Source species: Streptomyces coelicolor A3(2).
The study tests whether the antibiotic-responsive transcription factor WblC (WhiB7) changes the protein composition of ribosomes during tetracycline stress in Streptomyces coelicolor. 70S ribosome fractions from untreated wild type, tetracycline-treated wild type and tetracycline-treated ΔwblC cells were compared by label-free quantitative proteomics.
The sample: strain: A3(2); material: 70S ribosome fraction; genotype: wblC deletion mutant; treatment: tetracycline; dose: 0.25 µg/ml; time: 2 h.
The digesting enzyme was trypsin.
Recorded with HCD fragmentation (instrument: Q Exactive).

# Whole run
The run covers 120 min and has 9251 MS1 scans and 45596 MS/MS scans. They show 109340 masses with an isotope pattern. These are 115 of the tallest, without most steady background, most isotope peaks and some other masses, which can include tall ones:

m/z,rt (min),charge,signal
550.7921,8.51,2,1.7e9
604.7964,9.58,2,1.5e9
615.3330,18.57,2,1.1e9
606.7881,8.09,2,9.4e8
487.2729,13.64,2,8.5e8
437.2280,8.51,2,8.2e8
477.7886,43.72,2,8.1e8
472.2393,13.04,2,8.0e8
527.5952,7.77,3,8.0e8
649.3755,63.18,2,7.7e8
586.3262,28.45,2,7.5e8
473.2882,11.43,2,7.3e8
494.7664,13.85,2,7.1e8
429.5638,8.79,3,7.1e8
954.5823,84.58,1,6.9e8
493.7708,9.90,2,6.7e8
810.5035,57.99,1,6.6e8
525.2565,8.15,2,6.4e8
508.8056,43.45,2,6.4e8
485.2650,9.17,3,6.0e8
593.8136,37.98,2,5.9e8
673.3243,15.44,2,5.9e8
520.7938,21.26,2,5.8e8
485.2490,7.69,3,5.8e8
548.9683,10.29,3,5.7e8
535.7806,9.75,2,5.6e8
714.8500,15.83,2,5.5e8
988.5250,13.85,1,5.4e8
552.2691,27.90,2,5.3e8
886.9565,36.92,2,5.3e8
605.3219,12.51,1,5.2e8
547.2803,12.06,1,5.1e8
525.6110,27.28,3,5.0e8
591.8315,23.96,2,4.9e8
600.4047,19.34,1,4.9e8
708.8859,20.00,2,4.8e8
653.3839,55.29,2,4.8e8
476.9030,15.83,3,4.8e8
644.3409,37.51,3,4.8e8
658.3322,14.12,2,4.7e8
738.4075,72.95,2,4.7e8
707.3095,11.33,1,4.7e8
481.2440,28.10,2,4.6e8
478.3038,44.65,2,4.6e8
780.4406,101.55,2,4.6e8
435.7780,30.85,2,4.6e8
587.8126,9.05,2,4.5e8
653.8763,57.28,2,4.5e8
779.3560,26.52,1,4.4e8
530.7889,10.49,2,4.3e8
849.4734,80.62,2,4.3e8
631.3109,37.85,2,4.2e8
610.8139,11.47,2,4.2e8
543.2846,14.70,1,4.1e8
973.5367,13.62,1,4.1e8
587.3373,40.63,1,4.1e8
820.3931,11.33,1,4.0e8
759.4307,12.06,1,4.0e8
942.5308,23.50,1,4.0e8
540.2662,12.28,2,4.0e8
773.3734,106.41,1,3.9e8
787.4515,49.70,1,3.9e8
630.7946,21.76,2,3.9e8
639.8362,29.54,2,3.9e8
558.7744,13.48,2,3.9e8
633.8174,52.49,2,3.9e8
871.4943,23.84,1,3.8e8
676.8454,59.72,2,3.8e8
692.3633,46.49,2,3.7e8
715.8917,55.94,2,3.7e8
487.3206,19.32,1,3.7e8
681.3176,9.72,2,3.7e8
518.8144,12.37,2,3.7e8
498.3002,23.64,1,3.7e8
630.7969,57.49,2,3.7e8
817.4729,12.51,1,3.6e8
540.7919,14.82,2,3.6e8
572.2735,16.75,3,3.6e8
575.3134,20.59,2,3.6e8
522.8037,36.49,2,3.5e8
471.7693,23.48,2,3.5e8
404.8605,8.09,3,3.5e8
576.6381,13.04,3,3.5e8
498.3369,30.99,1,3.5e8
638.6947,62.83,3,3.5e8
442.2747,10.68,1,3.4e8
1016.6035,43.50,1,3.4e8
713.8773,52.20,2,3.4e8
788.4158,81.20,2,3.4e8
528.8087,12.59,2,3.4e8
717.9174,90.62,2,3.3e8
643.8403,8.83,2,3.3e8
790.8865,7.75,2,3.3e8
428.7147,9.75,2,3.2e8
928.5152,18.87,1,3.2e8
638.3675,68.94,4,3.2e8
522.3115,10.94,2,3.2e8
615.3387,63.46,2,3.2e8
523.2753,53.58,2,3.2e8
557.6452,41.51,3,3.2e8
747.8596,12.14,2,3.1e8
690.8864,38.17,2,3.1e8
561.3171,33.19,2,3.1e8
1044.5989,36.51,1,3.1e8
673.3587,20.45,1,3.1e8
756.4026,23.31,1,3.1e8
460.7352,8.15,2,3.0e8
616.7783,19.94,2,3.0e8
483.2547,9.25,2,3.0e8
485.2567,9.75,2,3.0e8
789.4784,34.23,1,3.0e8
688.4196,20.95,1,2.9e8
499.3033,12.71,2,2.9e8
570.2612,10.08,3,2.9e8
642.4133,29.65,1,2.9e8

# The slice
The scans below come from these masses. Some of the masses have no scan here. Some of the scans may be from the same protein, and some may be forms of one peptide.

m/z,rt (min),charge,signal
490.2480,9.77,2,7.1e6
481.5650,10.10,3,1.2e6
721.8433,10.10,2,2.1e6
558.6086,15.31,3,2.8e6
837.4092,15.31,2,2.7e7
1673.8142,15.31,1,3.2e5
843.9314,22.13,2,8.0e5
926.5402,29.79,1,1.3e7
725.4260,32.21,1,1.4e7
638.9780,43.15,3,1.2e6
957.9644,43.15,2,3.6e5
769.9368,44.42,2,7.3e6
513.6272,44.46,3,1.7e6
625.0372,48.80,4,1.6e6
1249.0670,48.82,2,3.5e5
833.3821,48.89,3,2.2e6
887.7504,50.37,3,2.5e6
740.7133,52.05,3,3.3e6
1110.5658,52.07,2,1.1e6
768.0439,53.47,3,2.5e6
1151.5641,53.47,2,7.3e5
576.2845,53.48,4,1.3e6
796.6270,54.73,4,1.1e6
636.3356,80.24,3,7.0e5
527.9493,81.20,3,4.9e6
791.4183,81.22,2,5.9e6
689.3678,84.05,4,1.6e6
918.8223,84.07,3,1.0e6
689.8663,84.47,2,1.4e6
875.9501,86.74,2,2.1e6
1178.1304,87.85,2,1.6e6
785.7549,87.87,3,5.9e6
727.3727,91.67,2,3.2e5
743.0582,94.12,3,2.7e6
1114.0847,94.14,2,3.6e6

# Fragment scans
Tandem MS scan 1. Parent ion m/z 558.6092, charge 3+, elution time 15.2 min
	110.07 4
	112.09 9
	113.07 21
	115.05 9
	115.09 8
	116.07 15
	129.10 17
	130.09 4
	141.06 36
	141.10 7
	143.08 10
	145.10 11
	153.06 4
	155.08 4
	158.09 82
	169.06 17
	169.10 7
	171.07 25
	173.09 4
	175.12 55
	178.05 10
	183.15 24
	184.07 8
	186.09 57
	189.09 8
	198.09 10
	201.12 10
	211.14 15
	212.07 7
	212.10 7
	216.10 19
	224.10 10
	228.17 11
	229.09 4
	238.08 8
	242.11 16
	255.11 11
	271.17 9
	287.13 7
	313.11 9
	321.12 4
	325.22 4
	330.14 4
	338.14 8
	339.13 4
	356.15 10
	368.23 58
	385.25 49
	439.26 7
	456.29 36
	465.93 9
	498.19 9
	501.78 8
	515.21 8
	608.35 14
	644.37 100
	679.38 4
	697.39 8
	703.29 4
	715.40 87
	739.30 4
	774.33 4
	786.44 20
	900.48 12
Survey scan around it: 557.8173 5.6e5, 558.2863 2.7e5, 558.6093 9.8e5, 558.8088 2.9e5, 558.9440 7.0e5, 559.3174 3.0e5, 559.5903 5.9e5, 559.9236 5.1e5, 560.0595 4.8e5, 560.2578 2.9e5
Assignments: [(644.37, "y6"), (715.40, "y7"), (158.09, "a2"), (368.23, "y3-NH3"), (186.09, "b2"), (175.12, "y1"), (385.25, "y3"), (456.29, "y4"), (171.07, "int ST-H2O"), (183.15, "int PL-CO"), (786.44, "y8"), (216.10, "int NT"), (169.06, "b2-NH3"), (211.14, "int PL"), (900.48, "y9"), (145.10, "int TA-CO"), (255.11, "b3-H2O"), (198.09, "int NT-H2O"), (356.15, "b4-H2O"), (143.08, "int AA"), (271.17, "y2-NH3"), (112.09, "R-NH3 immonium"), (697.39, "y7-H2O"), (115.09, "int AA-CO"), (189.09, "int ST"), (141.10, "int AP-CO"), (169.10, "int AP"), (439.26, "y4-NH3"), (287.13, "int TAN"), (229.09, "int NN"), (774.33, "b8"), (173.09, "int TA"), (330.14, "int NTN"), (155.08, "int TA-H2O")]
Candidate: NASTANTNNAASTAPLR (confidence 99%)
From: DNA-directed RNA polymerase subunit beta (rpoB, Q9L0L0)

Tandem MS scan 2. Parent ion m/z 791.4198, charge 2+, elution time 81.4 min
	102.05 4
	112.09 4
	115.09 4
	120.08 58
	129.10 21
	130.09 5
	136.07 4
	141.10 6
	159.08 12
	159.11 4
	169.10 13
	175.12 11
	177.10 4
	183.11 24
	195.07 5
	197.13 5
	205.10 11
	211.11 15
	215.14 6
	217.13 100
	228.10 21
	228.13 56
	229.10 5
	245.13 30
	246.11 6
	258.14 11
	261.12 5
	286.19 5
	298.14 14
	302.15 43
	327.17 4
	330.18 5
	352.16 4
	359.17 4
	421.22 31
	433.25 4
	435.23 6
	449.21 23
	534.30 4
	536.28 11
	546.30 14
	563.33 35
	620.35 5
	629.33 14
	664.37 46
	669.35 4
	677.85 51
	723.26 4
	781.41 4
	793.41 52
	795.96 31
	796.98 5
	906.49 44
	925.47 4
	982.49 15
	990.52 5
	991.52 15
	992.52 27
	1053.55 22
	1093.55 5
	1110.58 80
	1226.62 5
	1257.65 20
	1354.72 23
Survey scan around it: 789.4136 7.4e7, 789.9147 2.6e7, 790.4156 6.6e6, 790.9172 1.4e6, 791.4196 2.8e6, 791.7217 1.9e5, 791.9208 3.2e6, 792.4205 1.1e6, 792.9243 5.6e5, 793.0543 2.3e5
Assignments: [(217.13, "int PF-CO"), (1110.58, "y9"), (120.08, "F immonium"), (228.13, "b2"), (793.41, "y6"), (677.85, "y11 2+"), (664.37, "y5"), (906.49, "y7"), (302.15, "int PFG"), (563.33, "y4"), (245.13, "int PF"), (449.21, "int PFGF"), (1053.55, "y8"), (129.10, "y1-H2O"), (1257.65, "y10"), (211.11, "b2-NH3"), (629.33, "y10 2+"), (546.30, "y4-NH3"), (205.10, "int FG"), (1093.55, "y9-NH3"), (130.09, "y1-NH3"), (261.12, "int PY"), (286.19, "y2-NH3"), (102.05, "E immonium"), (177.10, "int FG-CO"), (112.09, "R-NH3 immonium"), (352.16, "int FGF"), (359.17, "int NPF"), (136.07, "Y immonium")]
Candidate: INPFGFIETPYRK (confidence 99%)
From: DNA-directed RNA polymerase subunit beta (rpoB, Q9L0L0)

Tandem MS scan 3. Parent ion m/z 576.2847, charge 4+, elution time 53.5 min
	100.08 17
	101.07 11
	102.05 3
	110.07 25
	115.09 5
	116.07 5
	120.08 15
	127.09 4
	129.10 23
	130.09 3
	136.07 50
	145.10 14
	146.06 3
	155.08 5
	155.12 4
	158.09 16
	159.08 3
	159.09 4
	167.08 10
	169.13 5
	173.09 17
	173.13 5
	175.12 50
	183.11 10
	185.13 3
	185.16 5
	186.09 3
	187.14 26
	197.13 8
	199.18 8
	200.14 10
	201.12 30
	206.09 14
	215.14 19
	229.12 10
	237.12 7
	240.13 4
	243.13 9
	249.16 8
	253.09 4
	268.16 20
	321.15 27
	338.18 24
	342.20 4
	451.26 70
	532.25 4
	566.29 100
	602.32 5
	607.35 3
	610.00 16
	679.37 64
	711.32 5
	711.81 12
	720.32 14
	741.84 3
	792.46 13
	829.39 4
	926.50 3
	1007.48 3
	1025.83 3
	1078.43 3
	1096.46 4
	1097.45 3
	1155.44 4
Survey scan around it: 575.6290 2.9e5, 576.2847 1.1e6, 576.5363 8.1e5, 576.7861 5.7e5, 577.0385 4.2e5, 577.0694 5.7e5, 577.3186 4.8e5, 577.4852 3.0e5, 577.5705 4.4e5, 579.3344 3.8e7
Assignments: [(566.29, "y4"), (451.26, "y3"), (679.37, "y5"), (136.07, "Y immonium"), (175.12, "y1"), (201.12, "int LD-CO"), (321.15, "y2-NH3"), (187.14, "int TL-CO"), (110.07, "H immonium"), (338.18, "y2"), (268.16, "b3-H2O"), (215.14, "int TL"), (173.09, "b2"), (158.09, "y1-NH3"), (145.10, "a2"), (720.32, "b13 2+"), (792.46, "y6"), (711.81, "b13-NH3 2+"), (101.07, "Q immonium"), (229.12, "int LD"), (243.13, "int LE"), (197.13, "int TL-H2O"), (711.32, "b13-H2O 2+"), (155.08, "b2-H2O"), (253.09, "int DH"), (342.20, "int LLD"), (532.25, "b10-H2O 2+"), (185.13, "int AL"), (1007.48, "b9-NH3"), (186.09, "int QG"), (102.05, "E immonium")]
Candidate: ATLEKDHTQGQDDALLDIYR (confidence 90%)
From: DNA-directed RNA polymerase subunit beta (rpoB, Q9L0L0)

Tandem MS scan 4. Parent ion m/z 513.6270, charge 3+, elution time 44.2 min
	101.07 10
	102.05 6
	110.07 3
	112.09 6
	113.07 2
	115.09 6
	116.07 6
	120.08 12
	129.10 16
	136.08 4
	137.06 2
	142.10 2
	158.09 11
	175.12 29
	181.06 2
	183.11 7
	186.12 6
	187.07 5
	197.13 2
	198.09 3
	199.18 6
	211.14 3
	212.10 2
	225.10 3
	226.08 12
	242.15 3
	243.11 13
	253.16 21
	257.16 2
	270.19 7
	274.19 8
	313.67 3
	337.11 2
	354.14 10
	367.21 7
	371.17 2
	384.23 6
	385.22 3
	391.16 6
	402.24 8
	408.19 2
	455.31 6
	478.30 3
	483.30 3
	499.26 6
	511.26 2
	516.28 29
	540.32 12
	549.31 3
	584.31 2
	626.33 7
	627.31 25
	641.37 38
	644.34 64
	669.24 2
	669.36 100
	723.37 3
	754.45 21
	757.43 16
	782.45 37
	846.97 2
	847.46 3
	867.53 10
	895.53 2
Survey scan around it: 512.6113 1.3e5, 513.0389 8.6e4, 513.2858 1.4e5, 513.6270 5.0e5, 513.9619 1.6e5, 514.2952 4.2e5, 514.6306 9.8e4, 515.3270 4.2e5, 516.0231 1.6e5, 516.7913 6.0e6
Assignments: [(669.36, "b6"), (644.34, "y5"), (641.37, "a6"), (782.45, "b7"), (175.12, "y1"), (516.28, "y4"), (627.31, "y5-NH3"), (754.45, "a7"), (253.16, "b2-NH3"), (757.43, "y6"), (243.11, "int QN"), (540.32, "b5"), (158.09, "y1-NH3"), (101.07, "Q immonium"), (867.53, "a8"), (274.19, "y2"), (402.24, "y3"), (270.19, "b2"), (367.21, "b3-NH3"), (626.33, "y11-H2O 2+"), (499.26, "y4-NH3"), (455.31, "a4"), (102.05, "E immonium"), (384.23, "b3"), (112.09, "R-NH3 immonium"), (187.07, "int GE"), (483.30, "b4"), (242.15, "int IQ"), (385.22, "y3-NH3"), (895.53, "b8"), (371.17, "int QNQ"), (257.16, "y2-NH3")]
Candidate: IRNVGELIQNQVR (confidence 99%)
From: DNA-directed RNA polymerase subunit beta (rpoB, Q9L0L0)

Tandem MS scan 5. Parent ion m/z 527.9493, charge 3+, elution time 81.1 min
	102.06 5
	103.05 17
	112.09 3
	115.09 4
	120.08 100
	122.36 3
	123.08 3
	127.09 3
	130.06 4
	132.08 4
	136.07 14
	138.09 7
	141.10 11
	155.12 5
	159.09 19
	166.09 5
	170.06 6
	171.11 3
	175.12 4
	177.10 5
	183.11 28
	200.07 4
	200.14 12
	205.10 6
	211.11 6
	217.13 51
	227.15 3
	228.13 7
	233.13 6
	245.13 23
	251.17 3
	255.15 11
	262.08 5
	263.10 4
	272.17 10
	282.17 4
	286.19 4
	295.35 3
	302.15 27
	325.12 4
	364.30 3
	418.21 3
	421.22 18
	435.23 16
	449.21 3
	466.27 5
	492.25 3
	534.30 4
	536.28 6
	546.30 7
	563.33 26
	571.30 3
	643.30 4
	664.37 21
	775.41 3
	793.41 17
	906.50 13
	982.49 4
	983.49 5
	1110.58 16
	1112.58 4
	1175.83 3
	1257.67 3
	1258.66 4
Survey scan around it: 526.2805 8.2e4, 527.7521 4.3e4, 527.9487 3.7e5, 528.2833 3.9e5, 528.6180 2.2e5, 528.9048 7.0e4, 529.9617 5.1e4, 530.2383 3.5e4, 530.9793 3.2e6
Same neutral mass as scan 2, in a different charge state and at about the same time. The peaks in common include that scan's b2, y4, y5, y6, y7, y9 and y10.
Assignments: [(120.08, "F immonium"), (302.15, "int PFG"), (563.33, "y4"), (664.37, "y5"), (793.41, "y6"), (1110.58, "y9"), (136.07, "Y immonium"), (906.50, "y7"), (200.14, "a2"), (546.30, "y4-NH3"), (228.13, "b2"), (211.11, "b2-NH3"), (102.06, "E immonium"), (466.27, "y3"), (1258.66, "y10 13C"), (286.19, "y2-NH3"), (282.17, "y4 2+"), (449.21, "int PFGF"), (1257.67, "y10"), (112.09, "R-NH3 immonium"), (775.41, "y6-H2O")]
Candidate: INPFGFIETPYRK (confidence 99%)
From: DNA-directed RNA polymerase subunit beta (rpoB, Q9L0L0)

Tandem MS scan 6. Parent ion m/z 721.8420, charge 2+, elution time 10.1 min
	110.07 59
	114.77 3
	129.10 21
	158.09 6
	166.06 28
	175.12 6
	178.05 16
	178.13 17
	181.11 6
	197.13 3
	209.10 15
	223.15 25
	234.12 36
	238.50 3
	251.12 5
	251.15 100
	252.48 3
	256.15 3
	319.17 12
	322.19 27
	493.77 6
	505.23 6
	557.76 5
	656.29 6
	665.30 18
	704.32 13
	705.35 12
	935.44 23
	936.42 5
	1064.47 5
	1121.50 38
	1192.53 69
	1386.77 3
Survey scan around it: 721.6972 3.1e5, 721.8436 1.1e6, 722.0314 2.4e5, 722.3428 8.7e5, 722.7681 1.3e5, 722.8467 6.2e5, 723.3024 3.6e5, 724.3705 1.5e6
Assignments: [(251.15, "b2"), (1192.53, "y12"), (110.07, "H immonium"), (1121.50, "y11"), (322.19, "b3"), (223.15, "a2"), (935.44, "y9"), (665.30, "y13 2+"), (209.10, "int HA"), (705.35, "y7"), (319.17, "y3"), (656.29, "y13-H2O 2+"), (175.12, "y1"), (158.09, "y1-NH3"), (505.23, "y5"), (181.11, "int HA-CO"), (1064.47, "y10")]
Candidate: LHAGETETVGESGR (confidence 99%)
From: DNA-directed RNA polymerase subunit beta (rpoB, Q9L0L0)

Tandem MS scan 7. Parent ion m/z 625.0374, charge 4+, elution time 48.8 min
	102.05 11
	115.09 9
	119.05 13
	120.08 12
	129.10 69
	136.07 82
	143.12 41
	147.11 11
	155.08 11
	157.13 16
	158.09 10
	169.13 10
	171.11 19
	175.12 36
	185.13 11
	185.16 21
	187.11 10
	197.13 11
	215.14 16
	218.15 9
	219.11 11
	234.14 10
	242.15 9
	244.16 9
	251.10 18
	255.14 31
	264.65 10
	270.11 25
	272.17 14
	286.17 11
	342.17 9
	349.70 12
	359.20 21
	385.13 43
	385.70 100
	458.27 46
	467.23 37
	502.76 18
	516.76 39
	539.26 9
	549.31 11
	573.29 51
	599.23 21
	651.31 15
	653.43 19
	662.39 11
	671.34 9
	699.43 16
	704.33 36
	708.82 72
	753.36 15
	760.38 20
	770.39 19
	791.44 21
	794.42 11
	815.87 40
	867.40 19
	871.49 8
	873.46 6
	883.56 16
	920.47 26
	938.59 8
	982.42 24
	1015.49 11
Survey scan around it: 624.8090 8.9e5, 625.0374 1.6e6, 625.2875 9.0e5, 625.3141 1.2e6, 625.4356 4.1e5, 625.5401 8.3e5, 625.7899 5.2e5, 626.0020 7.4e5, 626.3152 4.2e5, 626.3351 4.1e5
Assignments: [(385.70, "b7 2+"), (136.07, "Y immonium"), (708.82, "b13 2+"), (573.29, "y5"), (458.27, "y4"), (385.13, "int PGDD"), (815.87, "b15 2+"), (516.76, "b9 2+"), (467.23, "b8 2+"), (175.12, "y1"), (704.33, "y6"), (255.14, "y2-NH3"), (270.11, "int PGD"), (982.42, "y8"), (599.23, "int PGDDVD"), (359.20, "y3"), (867.40, "y7"), (770.39, "b7"), (753.36, "b7-NH3"), (651.31, "b12 2+"), (272.17, "y2"), (102.05, "E immonium"), (197.13, "int VP"), (155.08, "int PG"), (1015.49, "b9-NH3"), (158.09, "y1-NH3"), (169.13, "int VP-CO"), (187.11, "int VS"), (539.26, "b5-NH3"), (342.17, "y3-NH3")]
Candidate: RRGGEVDYVPGDDVDYMDVSPR (confidence 99%)
From: DNA-directed RNA polymerase subunit beta (rpoB, Q9L0L0)
Likely co-fragmented peptide: EAKEELFNLR (2+, m/z 624.83): y4 549.31, y5 662.39, y6 791.44, y7 920.47

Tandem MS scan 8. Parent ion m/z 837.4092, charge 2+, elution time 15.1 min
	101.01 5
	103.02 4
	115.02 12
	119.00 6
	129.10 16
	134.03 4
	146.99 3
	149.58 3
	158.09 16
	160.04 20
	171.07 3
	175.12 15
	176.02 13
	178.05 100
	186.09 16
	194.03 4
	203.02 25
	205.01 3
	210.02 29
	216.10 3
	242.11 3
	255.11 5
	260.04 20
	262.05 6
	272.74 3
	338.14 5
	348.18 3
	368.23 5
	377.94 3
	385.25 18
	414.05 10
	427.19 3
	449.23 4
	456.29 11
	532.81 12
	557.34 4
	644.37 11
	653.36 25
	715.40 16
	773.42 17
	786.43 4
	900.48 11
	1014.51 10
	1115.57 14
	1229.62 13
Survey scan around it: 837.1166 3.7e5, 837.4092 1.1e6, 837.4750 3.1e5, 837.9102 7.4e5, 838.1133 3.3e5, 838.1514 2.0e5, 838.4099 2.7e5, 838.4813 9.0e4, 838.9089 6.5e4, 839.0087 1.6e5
Same neutral mass as scan 1, at another charge and at about the same time. The peaks in common include scan 1's b2, y1, y3, y4, y6, y7, y8 and y9.
Assignments: [(385.25, "y3"), (186.09, "b2"), (715.40, "y7"), (158.09, "a2"), (175.12, "y1"), (1115.57, "y11"), (1229.62, "y12"), (644.37, "y6"), (456.29, "y4"), (900.48, "y9"), (255.11, "b3-H2O"), (368.23, "y3-NH3"), (557.34, "y5"), (786.43, "y8"), (427.19, "b5-H2O")]
Candidate: NASTANTNNAASTAPLR (confidence 99%)
From: DNA-directed RNA polymerase subunit beta (rpoB, Q9L0L0)

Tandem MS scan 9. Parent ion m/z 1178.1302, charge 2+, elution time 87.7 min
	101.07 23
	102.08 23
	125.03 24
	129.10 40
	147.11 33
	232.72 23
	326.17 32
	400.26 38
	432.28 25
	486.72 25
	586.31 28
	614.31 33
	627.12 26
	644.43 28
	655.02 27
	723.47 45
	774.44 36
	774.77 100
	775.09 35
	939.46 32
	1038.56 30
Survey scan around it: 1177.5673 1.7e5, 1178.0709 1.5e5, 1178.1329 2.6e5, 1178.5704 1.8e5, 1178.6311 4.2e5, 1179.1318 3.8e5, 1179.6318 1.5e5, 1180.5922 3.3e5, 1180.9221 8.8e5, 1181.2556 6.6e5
Assignments: [(129.10, "y1-H2O"), (147.11, "y1"), (614.31, "b6"), (644.43, "y6"), (432.28, "y4")]
Candidate: KLGADEPLDAGVLTTDDVIATIK (confidence 60%)
From: DNA-directed RNA polymerase subunit beta (rpoB, Q9L0L0), if the peptide is right

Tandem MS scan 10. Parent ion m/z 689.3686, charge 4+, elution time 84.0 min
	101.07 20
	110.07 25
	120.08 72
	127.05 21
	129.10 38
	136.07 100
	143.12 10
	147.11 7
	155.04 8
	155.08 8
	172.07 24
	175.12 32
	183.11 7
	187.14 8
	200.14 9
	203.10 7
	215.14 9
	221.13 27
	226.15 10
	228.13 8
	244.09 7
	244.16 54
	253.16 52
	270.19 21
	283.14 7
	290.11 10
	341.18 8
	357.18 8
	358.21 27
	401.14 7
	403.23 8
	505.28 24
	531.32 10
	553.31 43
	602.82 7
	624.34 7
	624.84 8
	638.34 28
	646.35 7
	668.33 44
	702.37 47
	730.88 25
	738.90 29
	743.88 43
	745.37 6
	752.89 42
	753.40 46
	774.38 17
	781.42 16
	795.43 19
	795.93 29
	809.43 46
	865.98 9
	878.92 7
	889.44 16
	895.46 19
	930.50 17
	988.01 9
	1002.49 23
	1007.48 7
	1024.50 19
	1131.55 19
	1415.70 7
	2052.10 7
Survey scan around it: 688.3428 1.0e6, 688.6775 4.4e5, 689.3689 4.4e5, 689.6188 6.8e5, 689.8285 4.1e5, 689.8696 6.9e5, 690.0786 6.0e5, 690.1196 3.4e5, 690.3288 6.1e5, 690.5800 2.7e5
Assignments: [(136.07, "Y immonium"), (120.08, "F immonium"), (244.16, "y2"), (253.16, "b2-NH3"), (702.37, "b13 2+"), (753.40, "b14 2+ 13C"), (809.43, "b15 2+"), (668.33, "y5"), (553.31, "b5"), (743.88, "b14-H2O 2+"), (752.89, "b14 2+"), (129.10, "y1-H2O"), (175.12, "b3-H2O 2+"), (638.34, "b12 2+"), (358.21, "y3"), (505.28, "y4"), (270.19, "b2"), (101.07, "Q immonium"), (1024.50, "y8"), (895.46, "y7"), (930.50, "b17 2+"), (781.42, "y6"), (226.15, "y2-H2O"), (215.14, "int TL"), (200.14, "int NL-CO"), (865.98, "b16 2+"), (155.08, "int PG"), (341.18, "y3-NH3"), (187.14, "int TL-CO"), (228.13, "int NL"), (357.18, "int LEN"), (147.11, "y1"), (1007.48, "y8-NH3"), (602.82, "b11 2+"), (244.09, "int EN")]
Candidate: LRPGEPPTREAAQTLLENLYFNPK (confidence 99%)
From: DNA-directed RNA polymerase subunit beta (rpoB, Q9L0L0)
Likely co-fragmented peptide: GNYTFGLTEQVMFHEIDQDKIDR (4+, m/z 689.83): b2 172.07, y3 403.23, y4 531.32, y5 646.35, y9 1131.55

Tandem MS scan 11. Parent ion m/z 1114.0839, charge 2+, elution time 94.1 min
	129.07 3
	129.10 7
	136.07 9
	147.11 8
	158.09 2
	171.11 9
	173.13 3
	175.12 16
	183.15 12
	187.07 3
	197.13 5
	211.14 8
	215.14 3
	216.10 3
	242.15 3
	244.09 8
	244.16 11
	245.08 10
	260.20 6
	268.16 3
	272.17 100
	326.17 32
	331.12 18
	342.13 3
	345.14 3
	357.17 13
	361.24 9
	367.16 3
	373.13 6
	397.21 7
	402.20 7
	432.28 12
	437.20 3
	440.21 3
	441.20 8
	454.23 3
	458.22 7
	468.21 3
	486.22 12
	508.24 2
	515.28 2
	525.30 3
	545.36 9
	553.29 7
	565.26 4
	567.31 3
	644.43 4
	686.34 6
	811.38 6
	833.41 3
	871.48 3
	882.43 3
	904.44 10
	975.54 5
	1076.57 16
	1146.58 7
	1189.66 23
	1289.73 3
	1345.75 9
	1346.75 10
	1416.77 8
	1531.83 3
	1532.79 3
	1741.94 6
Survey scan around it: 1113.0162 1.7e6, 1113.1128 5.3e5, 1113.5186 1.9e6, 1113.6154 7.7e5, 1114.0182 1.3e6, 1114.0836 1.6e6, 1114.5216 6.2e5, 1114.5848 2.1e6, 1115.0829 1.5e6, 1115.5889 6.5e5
Assignments: [(326.17, "int PLD"), (1189.66, "y11"), (1076.57, "y10"), (357.17, "b4"), (432.28, "y4"), (486.22, "b5"), (1346.75, "y13 13C"), (361.24, "y3"), (545.36, "y5"), (171.11, "b2"), (1345.75, "y13"), (1416.77, "y14"), (244.09, "int GAD"), (147.11, "y1"), (553.29, "int PLDAGV"), (397.21, "int PLDA"), (458.22, "a5"), (129.10, "y1-H2O"), (260.20, "y2"), (811.38, "b8"), (373.13, "int GADE"), (1741.94, "y17"), (975.54, "y9"), (565.26, "b6-H2O"), (644.43, "y6"), (1531.83, "y15"), (871.48, "y17 2+"), (454.23, "int PLDAG"), (242.15, "b3"), (468.21, "b5-H2O"), (342.13, "int DEP"), (882.43, "b9")]
Candidate: LGADEPLDAGVLTTDDVIATIK (confidence 99%)
From: DNA-directed RNA polymerase subunit beta (rpoB, Q9L0L0)
Likely co-fragmented peptide: TNDVDGYESVQIAFGEIDPR (2+, m/z 1113.02): y1 175.12, b2 216.10, y2 272.17, b3 331.12, y6 686.34, y7 833.41, y8 904.44

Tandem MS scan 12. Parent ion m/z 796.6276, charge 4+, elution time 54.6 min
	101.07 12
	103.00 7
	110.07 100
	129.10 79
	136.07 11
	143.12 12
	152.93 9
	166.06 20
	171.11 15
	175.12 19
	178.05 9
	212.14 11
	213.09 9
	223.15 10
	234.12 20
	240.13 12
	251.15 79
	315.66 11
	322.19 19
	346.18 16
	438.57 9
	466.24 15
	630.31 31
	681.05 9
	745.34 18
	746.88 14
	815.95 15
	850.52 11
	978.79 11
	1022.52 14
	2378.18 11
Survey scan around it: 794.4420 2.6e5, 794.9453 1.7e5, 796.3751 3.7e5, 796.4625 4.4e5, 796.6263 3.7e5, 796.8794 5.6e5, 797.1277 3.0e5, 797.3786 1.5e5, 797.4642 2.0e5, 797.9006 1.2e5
Assignments: [(110.07, "H immonium"), (251.15, "b2"), (630.31, "y5"), (322.19, "b3"), (175.12, "y1"), (745.34, "y6"), (346.18, "y3"), (315.66, "y5 2+"), (223.15, "a2")]
Candidate: LHAGETETVGESGREIVVETDDIDHFGNR at M+1 (confidence 60%)
From: DNA-directed RNA polymerase subunit beta (rpoB, Q9L0L0), if the peptide is right

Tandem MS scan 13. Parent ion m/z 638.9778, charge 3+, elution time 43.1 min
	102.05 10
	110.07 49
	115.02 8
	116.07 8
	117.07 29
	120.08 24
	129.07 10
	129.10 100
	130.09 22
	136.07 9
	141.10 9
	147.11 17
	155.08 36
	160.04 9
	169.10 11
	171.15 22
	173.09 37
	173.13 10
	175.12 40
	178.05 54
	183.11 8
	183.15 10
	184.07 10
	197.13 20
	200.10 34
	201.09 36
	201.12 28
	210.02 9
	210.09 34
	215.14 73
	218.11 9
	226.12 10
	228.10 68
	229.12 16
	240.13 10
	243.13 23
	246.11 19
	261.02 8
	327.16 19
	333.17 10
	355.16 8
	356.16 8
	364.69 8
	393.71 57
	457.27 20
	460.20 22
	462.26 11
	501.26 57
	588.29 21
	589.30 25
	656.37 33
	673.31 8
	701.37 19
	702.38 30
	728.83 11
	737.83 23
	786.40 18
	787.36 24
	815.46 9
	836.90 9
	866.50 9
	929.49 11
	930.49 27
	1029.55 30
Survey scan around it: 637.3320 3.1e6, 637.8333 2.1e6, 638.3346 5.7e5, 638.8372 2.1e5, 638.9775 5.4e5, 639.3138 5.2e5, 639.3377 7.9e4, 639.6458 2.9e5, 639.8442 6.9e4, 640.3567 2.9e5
Assignments: [(215.14, "a2"), (393.71, "y6 2+"), (110.07, "H immonium"), (175.12, "y1"), (120.08, "F immonium"), (787.36, "y13 2+"), (737.83, "y12 2+"), (243.13, "b2"), (786.40, "y6"), (728.83, "y12-H2O 2+"), (102.05, "a1"), (836.90, "y14 2+"), (673.31, "y11 2+")]
Candidate: EIVVETDDIDHFGNRR (confidence 90%)
From: DNA-directed RNA polymerase subunit beta (rpoB, Q9L0L0)

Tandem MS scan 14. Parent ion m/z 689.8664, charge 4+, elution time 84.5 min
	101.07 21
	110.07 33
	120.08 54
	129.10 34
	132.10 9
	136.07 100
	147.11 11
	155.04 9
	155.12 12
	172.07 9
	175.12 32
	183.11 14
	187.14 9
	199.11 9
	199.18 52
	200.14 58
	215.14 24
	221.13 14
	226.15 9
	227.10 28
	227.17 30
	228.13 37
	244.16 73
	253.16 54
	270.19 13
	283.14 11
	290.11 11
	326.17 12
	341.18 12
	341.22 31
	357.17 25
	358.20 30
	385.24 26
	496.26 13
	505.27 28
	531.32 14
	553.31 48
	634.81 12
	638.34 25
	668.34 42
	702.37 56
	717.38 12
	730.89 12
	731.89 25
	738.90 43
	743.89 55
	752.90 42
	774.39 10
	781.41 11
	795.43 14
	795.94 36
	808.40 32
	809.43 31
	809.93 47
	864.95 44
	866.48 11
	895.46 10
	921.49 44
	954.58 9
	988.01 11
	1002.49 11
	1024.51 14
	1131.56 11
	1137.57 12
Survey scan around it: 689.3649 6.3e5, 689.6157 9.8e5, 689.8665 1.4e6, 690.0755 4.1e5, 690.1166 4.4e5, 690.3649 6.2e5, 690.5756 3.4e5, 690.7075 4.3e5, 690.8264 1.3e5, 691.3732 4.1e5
Assignments: [(136.07, "Y immonium"), (244.16, "y2"), (200.14, "int NL-CO"), (702.37, "b13 2+"), (743.89, "b14-H2O 2+"), (120.08, "F immonium"), (253.16, "b2-NH3"), (199.18, "int LL-CO"), (553.31, "b5"), (809.93, "b15 2+ 13C"), (921.49, "b17-H2O 2+"), (668.34, "y5"), (752.90, "b14 2+"), (228.13, "int NL"), (129.10, "y1-H2O"), (175.12, "b3-H2O 2+"), (809.43, "b15 2+"), (358.20, "y3"), (227.17, "int LL"), (505.27, "y4"), (227.10, "int EP"), (638.34, "b12 2+"), (731.89, "y12-NH3 2+"), (357.17, "int LEN"), (215.14, "int TL"), (101.07, "Q immonium"), (1024.51, "y8"), (270.19, "b2"), (341.18, "y3-NH3"), (1137.57, "y9"), (147.11, "y1"), (781.41, "y6"), (895.46, "y7"), (226.15, "y2-H2O"), (187.14, "int TL-CO"), (199.11, "int PT")]
Candidate: LRPGEPPTREAAQTLLENLYFNPK at M+2 (confidence 98%)
From: DNA-directed RNA polymerase subunit beta (rpoB, Q9L0L0)

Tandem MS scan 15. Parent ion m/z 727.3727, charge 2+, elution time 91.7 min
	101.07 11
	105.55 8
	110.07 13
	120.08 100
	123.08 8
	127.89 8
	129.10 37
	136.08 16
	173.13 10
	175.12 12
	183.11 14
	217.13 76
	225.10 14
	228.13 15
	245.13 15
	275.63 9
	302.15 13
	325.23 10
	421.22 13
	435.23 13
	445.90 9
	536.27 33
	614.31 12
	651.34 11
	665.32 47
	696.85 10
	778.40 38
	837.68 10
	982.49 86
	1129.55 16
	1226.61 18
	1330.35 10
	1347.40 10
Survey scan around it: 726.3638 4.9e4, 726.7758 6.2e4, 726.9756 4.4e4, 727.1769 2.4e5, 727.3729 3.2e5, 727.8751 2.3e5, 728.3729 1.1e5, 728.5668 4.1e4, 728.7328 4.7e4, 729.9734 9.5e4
Against scan 2, the neutral mass is about 128.09 Da lighter. Shared peaks include that scan's b2. Moved by the same mass: scan 2's y4 to 435.23 (y3 here), y5 to 536.27 (y4 here), y6 to 665.32 (y5 here), y7 to 778.40 (y6 here), y9 to 982.49 (y8 here).
Assignments: [(120.08, "F immonium"), (982.49, "y8"), (217.13, "int PF-CO"), (665.32, "y5"), (778.40, "y6"), (536.27, "y4"), (1226.61, "y10"), (136.08, "Y immonium"), (1129.55, "y9"), (228.13, "b2"), (245.13, "int PF"), (435.23, "y3"), (175.12, "y1")]
Candidate: INPFGFIETPYR (confidence 99%)
From: DNA-directed RNA polymerase subunit beta (rpoB, Q9L0L0)

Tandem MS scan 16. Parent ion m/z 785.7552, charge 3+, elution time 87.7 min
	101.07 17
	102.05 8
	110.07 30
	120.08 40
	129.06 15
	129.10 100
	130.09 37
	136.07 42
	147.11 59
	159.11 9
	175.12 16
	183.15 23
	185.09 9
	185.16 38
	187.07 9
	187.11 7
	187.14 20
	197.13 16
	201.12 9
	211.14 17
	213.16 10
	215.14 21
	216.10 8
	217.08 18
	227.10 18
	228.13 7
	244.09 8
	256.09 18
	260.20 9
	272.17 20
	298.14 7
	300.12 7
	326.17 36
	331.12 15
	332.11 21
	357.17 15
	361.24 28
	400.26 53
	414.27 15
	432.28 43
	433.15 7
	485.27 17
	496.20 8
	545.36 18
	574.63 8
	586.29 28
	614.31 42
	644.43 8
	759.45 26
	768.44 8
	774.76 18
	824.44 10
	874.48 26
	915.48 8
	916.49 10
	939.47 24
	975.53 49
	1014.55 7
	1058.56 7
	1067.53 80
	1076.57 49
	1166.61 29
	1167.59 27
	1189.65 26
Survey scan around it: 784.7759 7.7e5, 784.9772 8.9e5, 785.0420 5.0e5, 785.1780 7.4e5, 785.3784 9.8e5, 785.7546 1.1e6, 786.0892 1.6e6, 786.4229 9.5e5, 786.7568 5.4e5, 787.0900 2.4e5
Compared with scan 11, this peptide measures about 128.09 Da heavier. Recurring here: that scan's y2, y3, y4, y5, y6, y9, y10 and y11. Shifted by that mass: scan 11's b4 to 485.27 (b5 here), b5 to 614.31 (b6 here), b8 to 939.47 (b9 here).
Assignments: [(129.10, "y1-H2O"), (1067.53, "b11"), (147.11, "y1"), (1076.57, "y10"), (975.53, "y9"), (432.28, "y4"), (614.31, "b6"), (185.16, "int VL-CO"), (130.09, "y1-NH3"), (326.17, "int PLD"), (361.24, "y3"), (874.48, "y8"), (759.45, "y7"), (1189.65, "y11"), (939.47, "b9"), (183.15, "int PL-CO"), (215.14, "int LT"), (332.11, "int TDD"), (187.14, "int LT-CO"), (217.08, "int TD"), (227.10, "int EP"), (545.36, "y5"), (485.27, "b5"), (211.14, "int PL"), (101.07, "int GA-CO"), (197.13, "int LT-H2O"), (357.17, "int LGAD"), (129.06, "int GA"), (414.27, "y4-H2O"), (213.16, "int VL"), (824.44, "b8"), (260.20, "y2"), (187.07, "int AD"), (244.09, "int GAD"), (102.05, "E immonium"), (644.43, "y6"), (1058.56, "y10-H2O"), (433.15, "int TTDD"), (228.13, "int AGV")]
Candidate: KLGADEPLDAGVLTTDDVIATIK (confidence 99%)
From: DNA-directed RNA polymerase subunit beta (rpoB, Q9L0L0)

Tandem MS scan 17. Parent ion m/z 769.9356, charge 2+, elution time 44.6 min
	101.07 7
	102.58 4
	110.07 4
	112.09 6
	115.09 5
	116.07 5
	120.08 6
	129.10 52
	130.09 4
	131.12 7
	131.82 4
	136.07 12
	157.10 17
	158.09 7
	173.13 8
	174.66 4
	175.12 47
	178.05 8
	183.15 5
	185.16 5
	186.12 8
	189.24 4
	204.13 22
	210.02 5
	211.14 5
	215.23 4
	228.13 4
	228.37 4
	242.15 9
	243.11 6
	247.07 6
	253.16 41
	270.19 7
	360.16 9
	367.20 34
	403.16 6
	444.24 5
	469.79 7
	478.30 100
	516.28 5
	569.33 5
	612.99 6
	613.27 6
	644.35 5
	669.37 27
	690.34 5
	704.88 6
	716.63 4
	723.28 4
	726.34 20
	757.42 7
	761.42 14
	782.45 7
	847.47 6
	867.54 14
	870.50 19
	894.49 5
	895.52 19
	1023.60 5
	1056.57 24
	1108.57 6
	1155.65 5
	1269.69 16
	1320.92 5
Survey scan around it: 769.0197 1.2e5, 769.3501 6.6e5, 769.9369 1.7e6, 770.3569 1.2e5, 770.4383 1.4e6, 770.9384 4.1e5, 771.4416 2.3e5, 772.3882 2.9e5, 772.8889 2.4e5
Same neutral mass as scan 4, at another charge and at about the same time. Shared peaks include that scan's b2, b6, b7, b8, y1, y4, y5 and y6.
Assignments: [(175.12, "y1"), (253.16, "b2-NH3"), (669.37, "b6"), (1056.57, "y9"), (870.50, "y7"), (895.52, "b8"), (1269.69, "y11"), (867.54, "a8"), (761.42, "p-NH3 2+"), (101.07, "Q immonium"), (270.19, "b2"), (757.42, "y6"), (158.09, "y1-NH3"), (782.45, "b7"), (704.88, "y12-NH3 2+"), (112.09, "R-NH3 immonium"), (1023.60, "b9"), (644.35, "y5"), (1155.65, "y10"), (516.28, "y4")]
Candidate: IRNVGELIQNQVR (confidence 99%)
From: DNA-directed RNA polymerase subunit beta (rpoB, Q9L0L0)

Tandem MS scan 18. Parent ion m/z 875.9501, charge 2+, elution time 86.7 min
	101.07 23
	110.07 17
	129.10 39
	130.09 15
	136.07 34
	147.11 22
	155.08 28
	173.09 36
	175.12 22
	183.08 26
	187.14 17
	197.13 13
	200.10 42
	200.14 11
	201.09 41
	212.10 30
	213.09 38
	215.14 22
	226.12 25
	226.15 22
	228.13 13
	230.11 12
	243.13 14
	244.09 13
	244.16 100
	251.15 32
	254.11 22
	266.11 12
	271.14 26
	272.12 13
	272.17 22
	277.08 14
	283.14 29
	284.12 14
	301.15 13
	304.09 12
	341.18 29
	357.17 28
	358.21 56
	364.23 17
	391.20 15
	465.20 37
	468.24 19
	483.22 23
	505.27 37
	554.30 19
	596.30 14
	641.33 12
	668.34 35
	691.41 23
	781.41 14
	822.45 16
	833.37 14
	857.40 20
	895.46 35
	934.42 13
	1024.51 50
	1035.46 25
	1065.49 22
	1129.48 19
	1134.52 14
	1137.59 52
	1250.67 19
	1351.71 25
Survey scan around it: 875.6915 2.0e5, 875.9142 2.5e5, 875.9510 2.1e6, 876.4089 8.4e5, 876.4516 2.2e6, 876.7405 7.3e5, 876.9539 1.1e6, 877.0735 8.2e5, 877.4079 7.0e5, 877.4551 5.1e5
Compared with scan 10, the neutral mass is about 1003.56 Da lighter. Shared peaks include scan 10's y1, y2, y3, y4, y5, y6, y7 and y8.
Assignments: [(244.16, "y2"), (358.21, "y3"), (1137.59, "y9"), (1024.51, "y8"), (200.10, "int AQ"), (201.09, "b2"), (129.10, "y1-H2O"), (505.27, "y4"), (173.09, "a2"), (895.46, "y7"), (668.34, "y5"), (136.07, "Y immonium"), (212.10, "int NP"), (283.14, "int AQT-H2O"), (341.18, "y3-NH3"), (357.17, "int LEN"), (183.08, "b2-H2O"), (271.14, "int AAQ"), (1351.71, "y11"), (101.07, "Q immonium"), (483.22, "b5-H2O"), (215.14, "int TL"), (147.11, "y1"), (254.11, "b3-H2O"), (226.15, "y2-H2O"), (1250.67, "y10"), (187.14, "int TL-CO"), (391.20, "int NLY"), (130.09, "y1-NH3"), (596.30, "b6-H2O"), (781.41, "y6"), (243.13, "int LE"), (197.13, "int TL-H2O"), (272.12, "b3"), (228.13, "int NL"), (244.09, "int EN"), (301.15, "int AQT"), (230.11, "int QT"), (200.14, "int NL-CO")]
Candidate: EAAQTLLENLYFNPK (confidence 99%)
From: DNA-directed RNA polymerase subunit beta (rpoB, Q9L0L0)

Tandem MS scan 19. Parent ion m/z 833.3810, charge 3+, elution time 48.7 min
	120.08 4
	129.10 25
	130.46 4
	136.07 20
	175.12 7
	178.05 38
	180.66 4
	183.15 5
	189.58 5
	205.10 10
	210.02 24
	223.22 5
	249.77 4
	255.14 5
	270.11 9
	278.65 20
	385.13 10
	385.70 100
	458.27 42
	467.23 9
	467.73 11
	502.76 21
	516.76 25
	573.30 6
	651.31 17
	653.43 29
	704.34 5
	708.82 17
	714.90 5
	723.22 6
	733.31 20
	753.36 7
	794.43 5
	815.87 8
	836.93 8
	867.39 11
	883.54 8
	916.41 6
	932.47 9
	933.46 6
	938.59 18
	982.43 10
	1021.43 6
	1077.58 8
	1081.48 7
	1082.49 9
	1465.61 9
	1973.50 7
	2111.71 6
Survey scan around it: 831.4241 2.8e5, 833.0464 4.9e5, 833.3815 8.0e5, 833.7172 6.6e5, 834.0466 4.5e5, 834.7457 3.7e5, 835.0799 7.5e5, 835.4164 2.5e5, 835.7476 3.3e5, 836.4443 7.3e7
Assignments: [(385.70, "b7 2+"), (458.27, "y4"), (516.76, "b9 2+"), (278.65, "b5 2+"), (136.07, "Y immonium"), (733.31, "y13 2+"), (651.31, "b12 2+"), (708.82, "b13 2+"), (467.73, "b8 2+ 13C"), (867.39, "y7"), (982.43, "y8"), (385.13, "int PGDD"), (1465.61, "y13"), (467.23, "b8 2+"), (270.11, "int PGD"), (1082.49, "y9 13C"), (815.87, "b15 2+"), (175.12, "y1"), (1081.48, "y9"), (753.36, "b7-NH3"), (916.41, "b8-NH3"), (933.46, "b8"), (573.30, "y5"), (255.14, "y2-NH3"), (704.34, "y6")]
Candidate: RRGGEVDYVPGDDVDYMDVSPR at M+1 (confidence 99%)
From: DNA-directed RNA polymerase subunit beta (rpoB, Q9L0L0)

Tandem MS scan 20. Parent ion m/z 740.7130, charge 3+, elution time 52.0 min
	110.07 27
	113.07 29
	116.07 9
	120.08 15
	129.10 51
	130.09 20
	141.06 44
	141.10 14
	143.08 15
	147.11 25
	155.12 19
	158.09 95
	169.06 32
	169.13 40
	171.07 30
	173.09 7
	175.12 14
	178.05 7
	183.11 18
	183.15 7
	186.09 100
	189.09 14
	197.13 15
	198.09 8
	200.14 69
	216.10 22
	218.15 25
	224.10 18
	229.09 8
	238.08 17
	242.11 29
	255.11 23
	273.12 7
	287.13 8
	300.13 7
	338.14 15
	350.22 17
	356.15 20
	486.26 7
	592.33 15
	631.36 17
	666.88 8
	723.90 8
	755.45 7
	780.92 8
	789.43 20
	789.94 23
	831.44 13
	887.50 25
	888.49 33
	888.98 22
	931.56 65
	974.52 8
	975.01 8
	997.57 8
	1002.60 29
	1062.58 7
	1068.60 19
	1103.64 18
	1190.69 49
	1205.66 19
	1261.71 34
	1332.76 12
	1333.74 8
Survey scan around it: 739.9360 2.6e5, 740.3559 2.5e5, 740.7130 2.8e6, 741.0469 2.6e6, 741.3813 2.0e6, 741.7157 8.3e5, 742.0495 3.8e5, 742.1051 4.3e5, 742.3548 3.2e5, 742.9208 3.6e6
Against scan 1, this peptide measures about 546.31 Da heavier. Shared peaks include scan 1's b2. Shifted by that mass: that scan's y3 to 931.56 (y8 here), y4 to 1002.60 (y9 here), y6 to 1190.69 (y11 here), y7 to 1261.71 (y12 here), y8 to 1332.76 (y13 here).
Assignments: [(186.09, "b2"), (158.09, "a2"), (200.14, "y2-H2O"), (931.56, "y8"), (129.10, "y1-H2O"), (1190.69, "y11"), (1261.71, "y12"), (888.49, "y17 2+"), (169.06, "b2-NH3"), (171.07, "int ST-H2O"), (1002.60, "y9"), (147.11, "y1"), (218.15, "y2"), (255.11, "b3-H2O"), (216.10, "int NT"), (356.15, "b4-H2O"), (130.09, "y1-NH3"), (1103.64, "y10"), (183.11, "y3 2+"), (631.36, "y12 2+"), (120.08, "F immonium"), (143.08, "int AA"), (189.09, "int ST"), (831.44, "y16 2+"), (1332.76, "y13"), (974.52, "y19 2+"), (666.88, "y13 2+"), (287.13, "int TAN"), (229.09, "int NN"), (198.09, "int NT-H2O"), (723.90, "y14 2+"), (780.92, "y15 2+"), (273.12, "b3"), (173.09, "int TA"), (300.13, "int NNA")]
Candidate: NASTANTNNAASTAPLRISFAK (confidence 99%)
From: DNA-directed RNA polymerase subunit beta (rpoB, Q9L0L0)

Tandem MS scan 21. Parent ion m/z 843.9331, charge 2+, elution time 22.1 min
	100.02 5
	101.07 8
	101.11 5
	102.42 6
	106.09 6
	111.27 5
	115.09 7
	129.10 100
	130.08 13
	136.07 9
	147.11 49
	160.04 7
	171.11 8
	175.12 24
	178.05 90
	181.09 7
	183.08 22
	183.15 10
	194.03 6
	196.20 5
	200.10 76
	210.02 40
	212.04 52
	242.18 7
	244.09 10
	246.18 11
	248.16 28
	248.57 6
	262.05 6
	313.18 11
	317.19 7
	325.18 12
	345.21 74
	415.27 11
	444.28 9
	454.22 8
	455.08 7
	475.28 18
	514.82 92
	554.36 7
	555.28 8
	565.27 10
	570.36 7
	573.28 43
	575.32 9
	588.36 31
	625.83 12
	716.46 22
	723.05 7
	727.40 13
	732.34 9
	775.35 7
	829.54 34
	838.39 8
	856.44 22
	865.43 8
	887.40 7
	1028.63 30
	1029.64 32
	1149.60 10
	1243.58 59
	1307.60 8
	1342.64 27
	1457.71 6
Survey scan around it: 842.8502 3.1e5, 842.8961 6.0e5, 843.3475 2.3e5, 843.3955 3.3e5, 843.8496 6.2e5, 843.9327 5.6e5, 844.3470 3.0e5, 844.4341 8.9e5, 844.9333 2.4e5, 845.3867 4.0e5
Assignments: [(129.10, "y1-H2O"), (345.21, "y3"), (1243.58, "b12"), (147.11, "y1"), (248.16, "y2"), (1342.64, "b13"), (856.44, "b8"), (130.08, "y1-NH3"), (727.40, "b7"), (444.28, "y4"), (101.07, "Q immonium"), (101.11, "K immonium")]
Candidate: ARVESALESGQDVPTK (confidence 90%)
From: DNA-directed RNA polymerase subunit beta (rpoB, Q9L0L0)

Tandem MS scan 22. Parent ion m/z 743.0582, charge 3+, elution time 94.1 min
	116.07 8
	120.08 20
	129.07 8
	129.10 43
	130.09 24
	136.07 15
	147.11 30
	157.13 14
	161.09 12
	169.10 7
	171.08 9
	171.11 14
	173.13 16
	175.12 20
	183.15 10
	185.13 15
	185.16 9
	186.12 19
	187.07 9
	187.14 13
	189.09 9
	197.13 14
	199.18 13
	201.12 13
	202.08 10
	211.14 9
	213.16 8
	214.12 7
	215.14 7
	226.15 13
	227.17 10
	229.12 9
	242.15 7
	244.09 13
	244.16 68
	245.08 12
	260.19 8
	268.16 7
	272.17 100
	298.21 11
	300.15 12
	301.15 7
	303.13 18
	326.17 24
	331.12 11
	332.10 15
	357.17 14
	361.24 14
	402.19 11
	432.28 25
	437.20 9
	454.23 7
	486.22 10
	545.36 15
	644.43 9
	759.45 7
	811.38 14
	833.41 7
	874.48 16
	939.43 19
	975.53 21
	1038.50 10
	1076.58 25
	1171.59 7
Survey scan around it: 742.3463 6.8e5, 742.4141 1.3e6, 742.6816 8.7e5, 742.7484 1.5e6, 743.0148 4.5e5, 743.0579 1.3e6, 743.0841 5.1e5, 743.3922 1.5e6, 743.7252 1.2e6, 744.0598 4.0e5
Same neutral mass as scan 11, at another charge and at about the same time. Shared peaks include that scan's y1, y2, y3, y4, y5, y6, y9 and y10.
Assignments: [(129.10, "y1-H2O"), (147.11, "y1"), (1076.58, "y10"), (432.28, "y4"), (326.17, "int PLD"), (130.09, "y1-NH3"), (975.53, "y9"), (939.43, "b10"), (874.48, "y8"), (545.36, "y5"), (332.10, "int TDD"), (171.11, "b2"), (357.17, "b4"), (811.38, "b8"), (361.24, "y3"), (244.09, "int GAD"), (300.15, "int LDA"), (486.22, "b5"), (1038.50, "b11"), (644.43, "y6"), (260.19, "y2"), (454.23, "int PLDAG"), (759.45, "y7"), (242.15, "b3")]
Candidate: LGADEPLDAGVLTTDDVIATIK (confidence 99%)
From: DNA-directed RNA polymerase subunit beta (rpoB, Q9L0L0)

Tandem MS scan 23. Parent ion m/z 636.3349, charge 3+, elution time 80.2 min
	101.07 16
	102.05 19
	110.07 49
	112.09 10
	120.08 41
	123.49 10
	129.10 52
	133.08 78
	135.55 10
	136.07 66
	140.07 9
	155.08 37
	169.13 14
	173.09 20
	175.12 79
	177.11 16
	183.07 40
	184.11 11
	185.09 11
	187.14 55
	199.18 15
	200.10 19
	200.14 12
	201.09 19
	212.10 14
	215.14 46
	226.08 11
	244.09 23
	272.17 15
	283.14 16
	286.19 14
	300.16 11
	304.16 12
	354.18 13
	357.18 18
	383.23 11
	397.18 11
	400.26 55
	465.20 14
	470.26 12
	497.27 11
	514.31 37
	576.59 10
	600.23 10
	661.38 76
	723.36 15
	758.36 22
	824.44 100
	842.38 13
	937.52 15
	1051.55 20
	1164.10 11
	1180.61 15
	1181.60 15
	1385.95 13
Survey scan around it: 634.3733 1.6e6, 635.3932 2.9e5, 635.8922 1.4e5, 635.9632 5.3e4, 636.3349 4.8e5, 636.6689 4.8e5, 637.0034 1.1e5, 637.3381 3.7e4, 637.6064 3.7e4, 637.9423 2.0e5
Compared with scan 18, the neutral mass is about 156.10 Da heavier. The peaks in common include scan 18's b2. Shifted by that mass: scan 18's y2 to 400.26 (y3 here), y3 to 514.31 (y4 here), y4 to 661.38 (y5 here), y5 to 824.44 (y6 here), y6 to 937.52 (y7 here).
Assignments: [(824.44, "y6"), (175.12, "y1"), (661.38, "y5"), (136.07, "Y immonium"), (400.26, "y3"), (187.14, "int TL-CO"), (215.14, "int TL"), (120.08, "F immonium"), (183.07, "b2-H2O"), (514.31, "y4"), (244.09, "int EN"), (173.09, "a2"), (1051.55, "y8"), (200.10, "int AQ"), (102.05, "a1"), (201.09, "b2"), (357.18, "int LEN"), (101.07, "Q immonium"), (1180.61, "y9"), (937.52, "y7"), (286.19, "y2-NH3"), (212.10, "int NP"), (497.27, "y4-NH3"), (226.08, "int EN-H2O"), (184.11, "int NP-CO"), (383.23, "y3-NH3"), (112.09, "R-NH3 immonium")]
Candidate: EAAQTLLENLYFNPKR (confidence 99%)
From: DNA-directed RNA polymerase subunit beta (rpoB, Q9L0L0)

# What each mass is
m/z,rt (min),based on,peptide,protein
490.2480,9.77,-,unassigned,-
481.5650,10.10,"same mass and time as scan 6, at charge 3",LHAGETETVGESGR,rpoB
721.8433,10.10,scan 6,LHAGETETVGESGR,rpoB
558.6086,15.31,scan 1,NASTANTNNAASTAPLR,rpoB
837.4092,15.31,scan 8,NASTANTNNAASTAPLR,rpoB
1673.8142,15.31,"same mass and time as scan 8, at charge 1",NASTANTNNAASTAPLR,rpoB
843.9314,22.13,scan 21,ARVESALESGQDVPTK,rpoB
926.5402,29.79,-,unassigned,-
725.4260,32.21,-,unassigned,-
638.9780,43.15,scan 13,EIVVETDDIDHFGNRR,rpoB
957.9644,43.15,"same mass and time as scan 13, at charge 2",EIVVETDDIDHFGNRR,rpoB
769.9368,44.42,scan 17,IRNVGELIQNQVR,rpoB
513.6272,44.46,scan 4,IRNVGELIQNQVR,rpoB
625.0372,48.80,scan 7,RRGGEVDYVPGDDVDYMDVSPR,rpoB
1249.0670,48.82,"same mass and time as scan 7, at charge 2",RRGGEVDYVPGDDVDYMDVSPR,rpoB
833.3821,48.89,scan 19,RRGGEVDYVPGDDVDYMDVSPR at M+1,rpoB
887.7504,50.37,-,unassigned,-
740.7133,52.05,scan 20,NASTANTNNAASTAPLRISFAK,rpoB
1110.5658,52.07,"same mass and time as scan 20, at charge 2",NASTANTNNAASTAPLRISFAK,rpoB
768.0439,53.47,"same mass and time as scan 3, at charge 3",ATLEKDHTQGQDDALLDIYR,rpoB
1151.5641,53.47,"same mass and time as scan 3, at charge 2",ATLEKDHTQGQDDALLDIYR,rpoB
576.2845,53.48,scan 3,ATLEKDHTQGQDDALLDIYR,rpoB
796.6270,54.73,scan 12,LHAGETETVGESGREIVVETDDIDHFGNR at M+1 (uncertain),"rpoB, if the peptide is right"
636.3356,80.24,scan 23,EAAQTLLENLYFNPKR,rpoB
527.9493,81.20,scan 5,INPFGFIETPYRK,rpoB
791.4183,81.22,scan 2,INPFGFIETPYRK,rpoB
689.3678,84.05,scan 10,LRPGEPPTREAAQTLLENLYFNPK,rpoB
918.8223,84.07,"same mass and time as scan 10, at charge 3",LRPGEPPTREAAQTLLENLYFNPK,rpoB
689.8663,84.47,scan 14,LRPGEPPTREAAQTLLENLYFNPK at M+2,rpoB
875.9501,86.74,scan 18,EAAQTLLENLYFNPK,rpoB
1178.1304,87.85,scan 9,KLGADEPLDAGVLTTDDVIATIK (uncertain),"rpoB, if the peptide is right"
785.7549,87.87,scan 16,KLGADEPLDAGVLTTDDVIATIK,rpoB
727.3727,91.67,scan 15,INPFGFIETPYR,rpoB
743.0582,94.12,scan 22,LGADEPLDAGVLTTDDVIATIK,rpoB
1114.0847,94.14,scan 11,LGADEPLDAGVLTTDDVIATIK,rpoB

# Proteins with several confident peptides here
- Scans 1, 2, 3, 4, 5, 6, 7, 8, 10, 11, 13, 14, 15, 16, 17, 18, 19, 20, 21, 22 and 23: 15 peptides of DNA-directed RNA polymerase subunit beta (rpoB, Q9L0L0). These scans cover residues 6-27, 56-71, 248-267, 269-293, 307-329, 334-376, 492-504 and 549-570 of its 1161 residues. Scans 9 and 12 may belong here too.